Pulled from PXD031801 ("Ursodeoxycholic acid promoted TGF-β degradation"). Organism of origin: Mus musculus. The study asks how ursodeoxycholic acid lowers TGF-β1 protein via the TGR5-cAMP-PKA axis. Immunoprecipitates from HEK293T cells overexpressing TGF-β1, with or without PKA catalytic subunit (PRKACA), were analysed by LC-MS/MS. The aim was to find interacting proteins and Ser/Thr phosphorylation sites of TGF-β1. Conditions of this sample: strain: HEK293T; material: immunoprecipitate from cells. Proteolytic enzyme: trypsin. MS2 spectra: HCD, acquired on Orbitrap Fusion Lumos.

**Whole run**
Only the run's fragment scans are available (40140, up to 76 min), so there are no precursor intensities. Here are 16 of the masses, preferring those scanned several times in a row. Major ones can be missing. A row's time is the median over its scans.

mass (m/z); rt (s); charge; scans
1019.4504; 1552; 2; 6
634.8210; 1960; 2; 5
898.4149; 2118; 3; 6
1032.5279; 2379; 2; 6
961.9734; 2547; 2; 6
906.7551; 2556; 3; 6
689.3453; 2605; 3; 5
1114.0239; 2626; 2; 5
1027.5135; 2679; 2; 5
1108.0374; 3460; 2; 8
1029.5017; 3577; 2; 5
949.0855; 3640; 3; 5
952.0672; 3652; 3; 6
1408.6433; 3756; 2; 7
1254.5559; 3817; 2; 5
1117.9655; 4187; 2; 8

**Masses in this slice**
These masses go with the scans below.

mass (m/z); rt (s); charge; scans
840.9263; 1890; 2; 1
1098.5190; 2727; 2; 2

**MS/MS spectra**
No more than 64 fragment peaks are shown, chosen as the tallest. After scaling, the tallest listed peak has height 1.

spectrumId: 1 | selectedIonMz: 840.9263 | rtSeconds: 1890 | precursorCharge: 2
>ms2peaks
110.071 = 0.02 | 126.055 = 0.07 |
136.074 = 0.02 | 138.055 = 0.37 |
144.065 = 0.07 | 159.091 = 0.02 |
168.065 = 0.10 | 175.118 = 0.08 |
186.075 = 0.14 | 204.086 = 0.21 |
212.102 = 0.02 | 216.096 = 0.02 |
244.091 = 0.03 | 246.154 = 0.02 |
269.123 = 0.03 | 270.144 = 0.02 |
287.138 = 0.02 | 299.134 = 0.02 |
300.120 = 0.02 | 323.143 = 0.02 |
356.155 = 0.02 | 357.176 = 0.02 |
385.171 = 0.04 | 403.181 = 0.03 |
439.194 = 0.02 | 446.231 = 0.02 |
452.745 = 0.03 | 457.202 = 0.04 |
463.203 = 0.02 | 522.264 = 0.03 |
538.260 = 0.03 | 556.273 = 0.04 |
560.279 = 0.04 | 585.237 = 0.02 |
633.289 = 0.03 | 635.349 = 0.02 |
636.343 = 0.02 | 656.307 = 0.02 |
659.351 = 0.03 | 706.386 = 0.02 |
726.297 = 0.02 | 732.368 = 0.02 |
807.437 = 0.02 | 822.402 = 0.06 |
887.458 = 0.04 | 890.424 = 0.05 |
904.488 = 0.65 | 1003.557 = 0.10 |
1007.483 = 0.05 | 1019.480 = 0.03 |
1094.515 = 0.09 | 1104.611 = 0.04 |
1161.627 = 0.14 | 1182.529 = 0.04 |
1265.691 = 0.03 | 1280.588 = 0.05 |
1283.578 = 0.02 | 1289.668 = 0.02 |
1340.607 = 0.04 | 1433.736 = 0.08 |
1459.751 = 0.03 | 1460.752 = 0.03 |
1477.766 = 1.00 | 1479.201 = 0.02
Fragment ions:
175.12 → y1 +R
522.26 → y4 +AFE
635.35 → y5 +L
706.39 → y6 +A
807.44 → y7 +T
904.49 → y8 +P
452.75 → y8²⁺
1003.56 → y9 +V
1104.61 → y10 +T
1161.63 → y11 +G
1289.67 → y12 +Q
287.14 → y2-NH3
887.46 → y8-NH3
636.34 → y12-H2O²⁺
299.13 → b3-H2O
300.12 → b3-NH3
356.16 → b4-H2O
457.20 → b5-H2O
556.27 → b6-H2O
138.06 → oxonium HexNAc fragment
144.07 → oxonium HexNAc fragment
168.07 → oxonium HexNAc-2H2O
186.08 → oxonium HexNAc-H2O
204.09 → oxonium HexNAc
1477.77 → Y0
216.10 → internal SQ
270.14 → internal PTA
Candidate: TSQGTVPTALAFER with O-linked sugar of composition HexNAc1 (+203.079 Da); the site is not settled
Confidence: 90%
Alternative assignments: none

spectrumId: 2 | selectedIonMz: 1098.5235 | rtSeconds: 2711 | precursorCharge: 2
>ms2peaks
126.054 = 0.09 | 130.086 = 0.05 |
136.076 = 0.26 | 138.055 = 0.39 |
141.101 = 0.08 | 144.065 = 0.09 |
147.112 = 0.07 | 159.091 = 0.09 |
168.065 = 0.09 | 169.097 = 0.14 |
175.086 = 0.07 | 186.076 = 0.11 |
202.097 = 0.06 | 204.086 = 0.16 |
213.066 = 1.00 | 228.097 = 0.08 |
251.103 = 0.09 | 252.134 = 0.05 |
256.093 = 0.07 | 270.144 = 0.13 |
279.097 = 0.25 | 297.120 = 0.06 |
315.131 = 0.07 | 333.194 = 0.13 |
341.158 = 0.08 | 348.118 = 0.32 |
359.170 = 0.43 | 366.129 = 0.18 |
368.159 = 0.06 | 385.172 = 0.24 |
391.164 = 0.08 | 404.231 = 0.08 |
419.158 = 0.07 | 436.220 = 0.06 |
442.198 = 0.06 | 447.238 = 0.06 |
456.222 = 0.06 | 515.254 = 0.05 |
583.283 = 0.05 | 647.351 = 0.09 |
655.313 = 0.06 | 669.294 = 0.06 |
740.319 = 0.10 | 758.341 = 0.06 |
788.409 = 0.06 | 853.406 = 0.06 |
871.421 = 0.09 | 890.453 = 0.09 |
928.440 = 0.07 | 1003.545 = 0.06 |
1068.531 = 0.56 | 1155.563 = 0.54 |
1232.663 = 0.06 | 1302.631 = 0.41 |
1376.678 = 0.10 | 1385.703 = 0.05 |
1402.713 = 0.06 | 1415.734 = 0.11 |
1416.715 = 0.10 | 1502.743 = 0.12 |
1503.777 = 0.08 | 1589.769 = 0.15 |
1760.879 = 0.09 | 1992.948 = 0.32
Fragment ions:
583.28 → y5
1068.53 → y10
1155.56 → y11 +S
1302.63 → y12 +F
1502.74 → y14 +SL
1589.77 → y15 +S
228.10 → b3-H2O
315.13 → b4-H2O
138.06 → oxonium HexNAc fragment
144.07 → oxonium HexNAc fragment
168.07 → oxonium HexNAc-2H2O
186.08 → oxonium HexNAc-H2O
204.09 → oxonium HexNAc
1992.95 → Y0
Candidate: SASSASSLFSPSSTLFSSSR and O-linked sugar of composition HexNAc1 (+203.079 Da), position not fixed by the fragments
Confidence: 90%
Alternative assignments: none

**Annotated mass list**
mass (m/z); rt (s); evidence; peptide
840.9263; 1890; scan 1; TSQGTVPTALAFER, carrying O-linked sugar of composition HexNAc1 (+203.079 Da) at an undetermined site
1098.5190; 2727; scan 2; SASSASSLFSPSSTLFSSSR with O-linked sugar of composition HexNAc1 (+203.079 Da); the site is not settled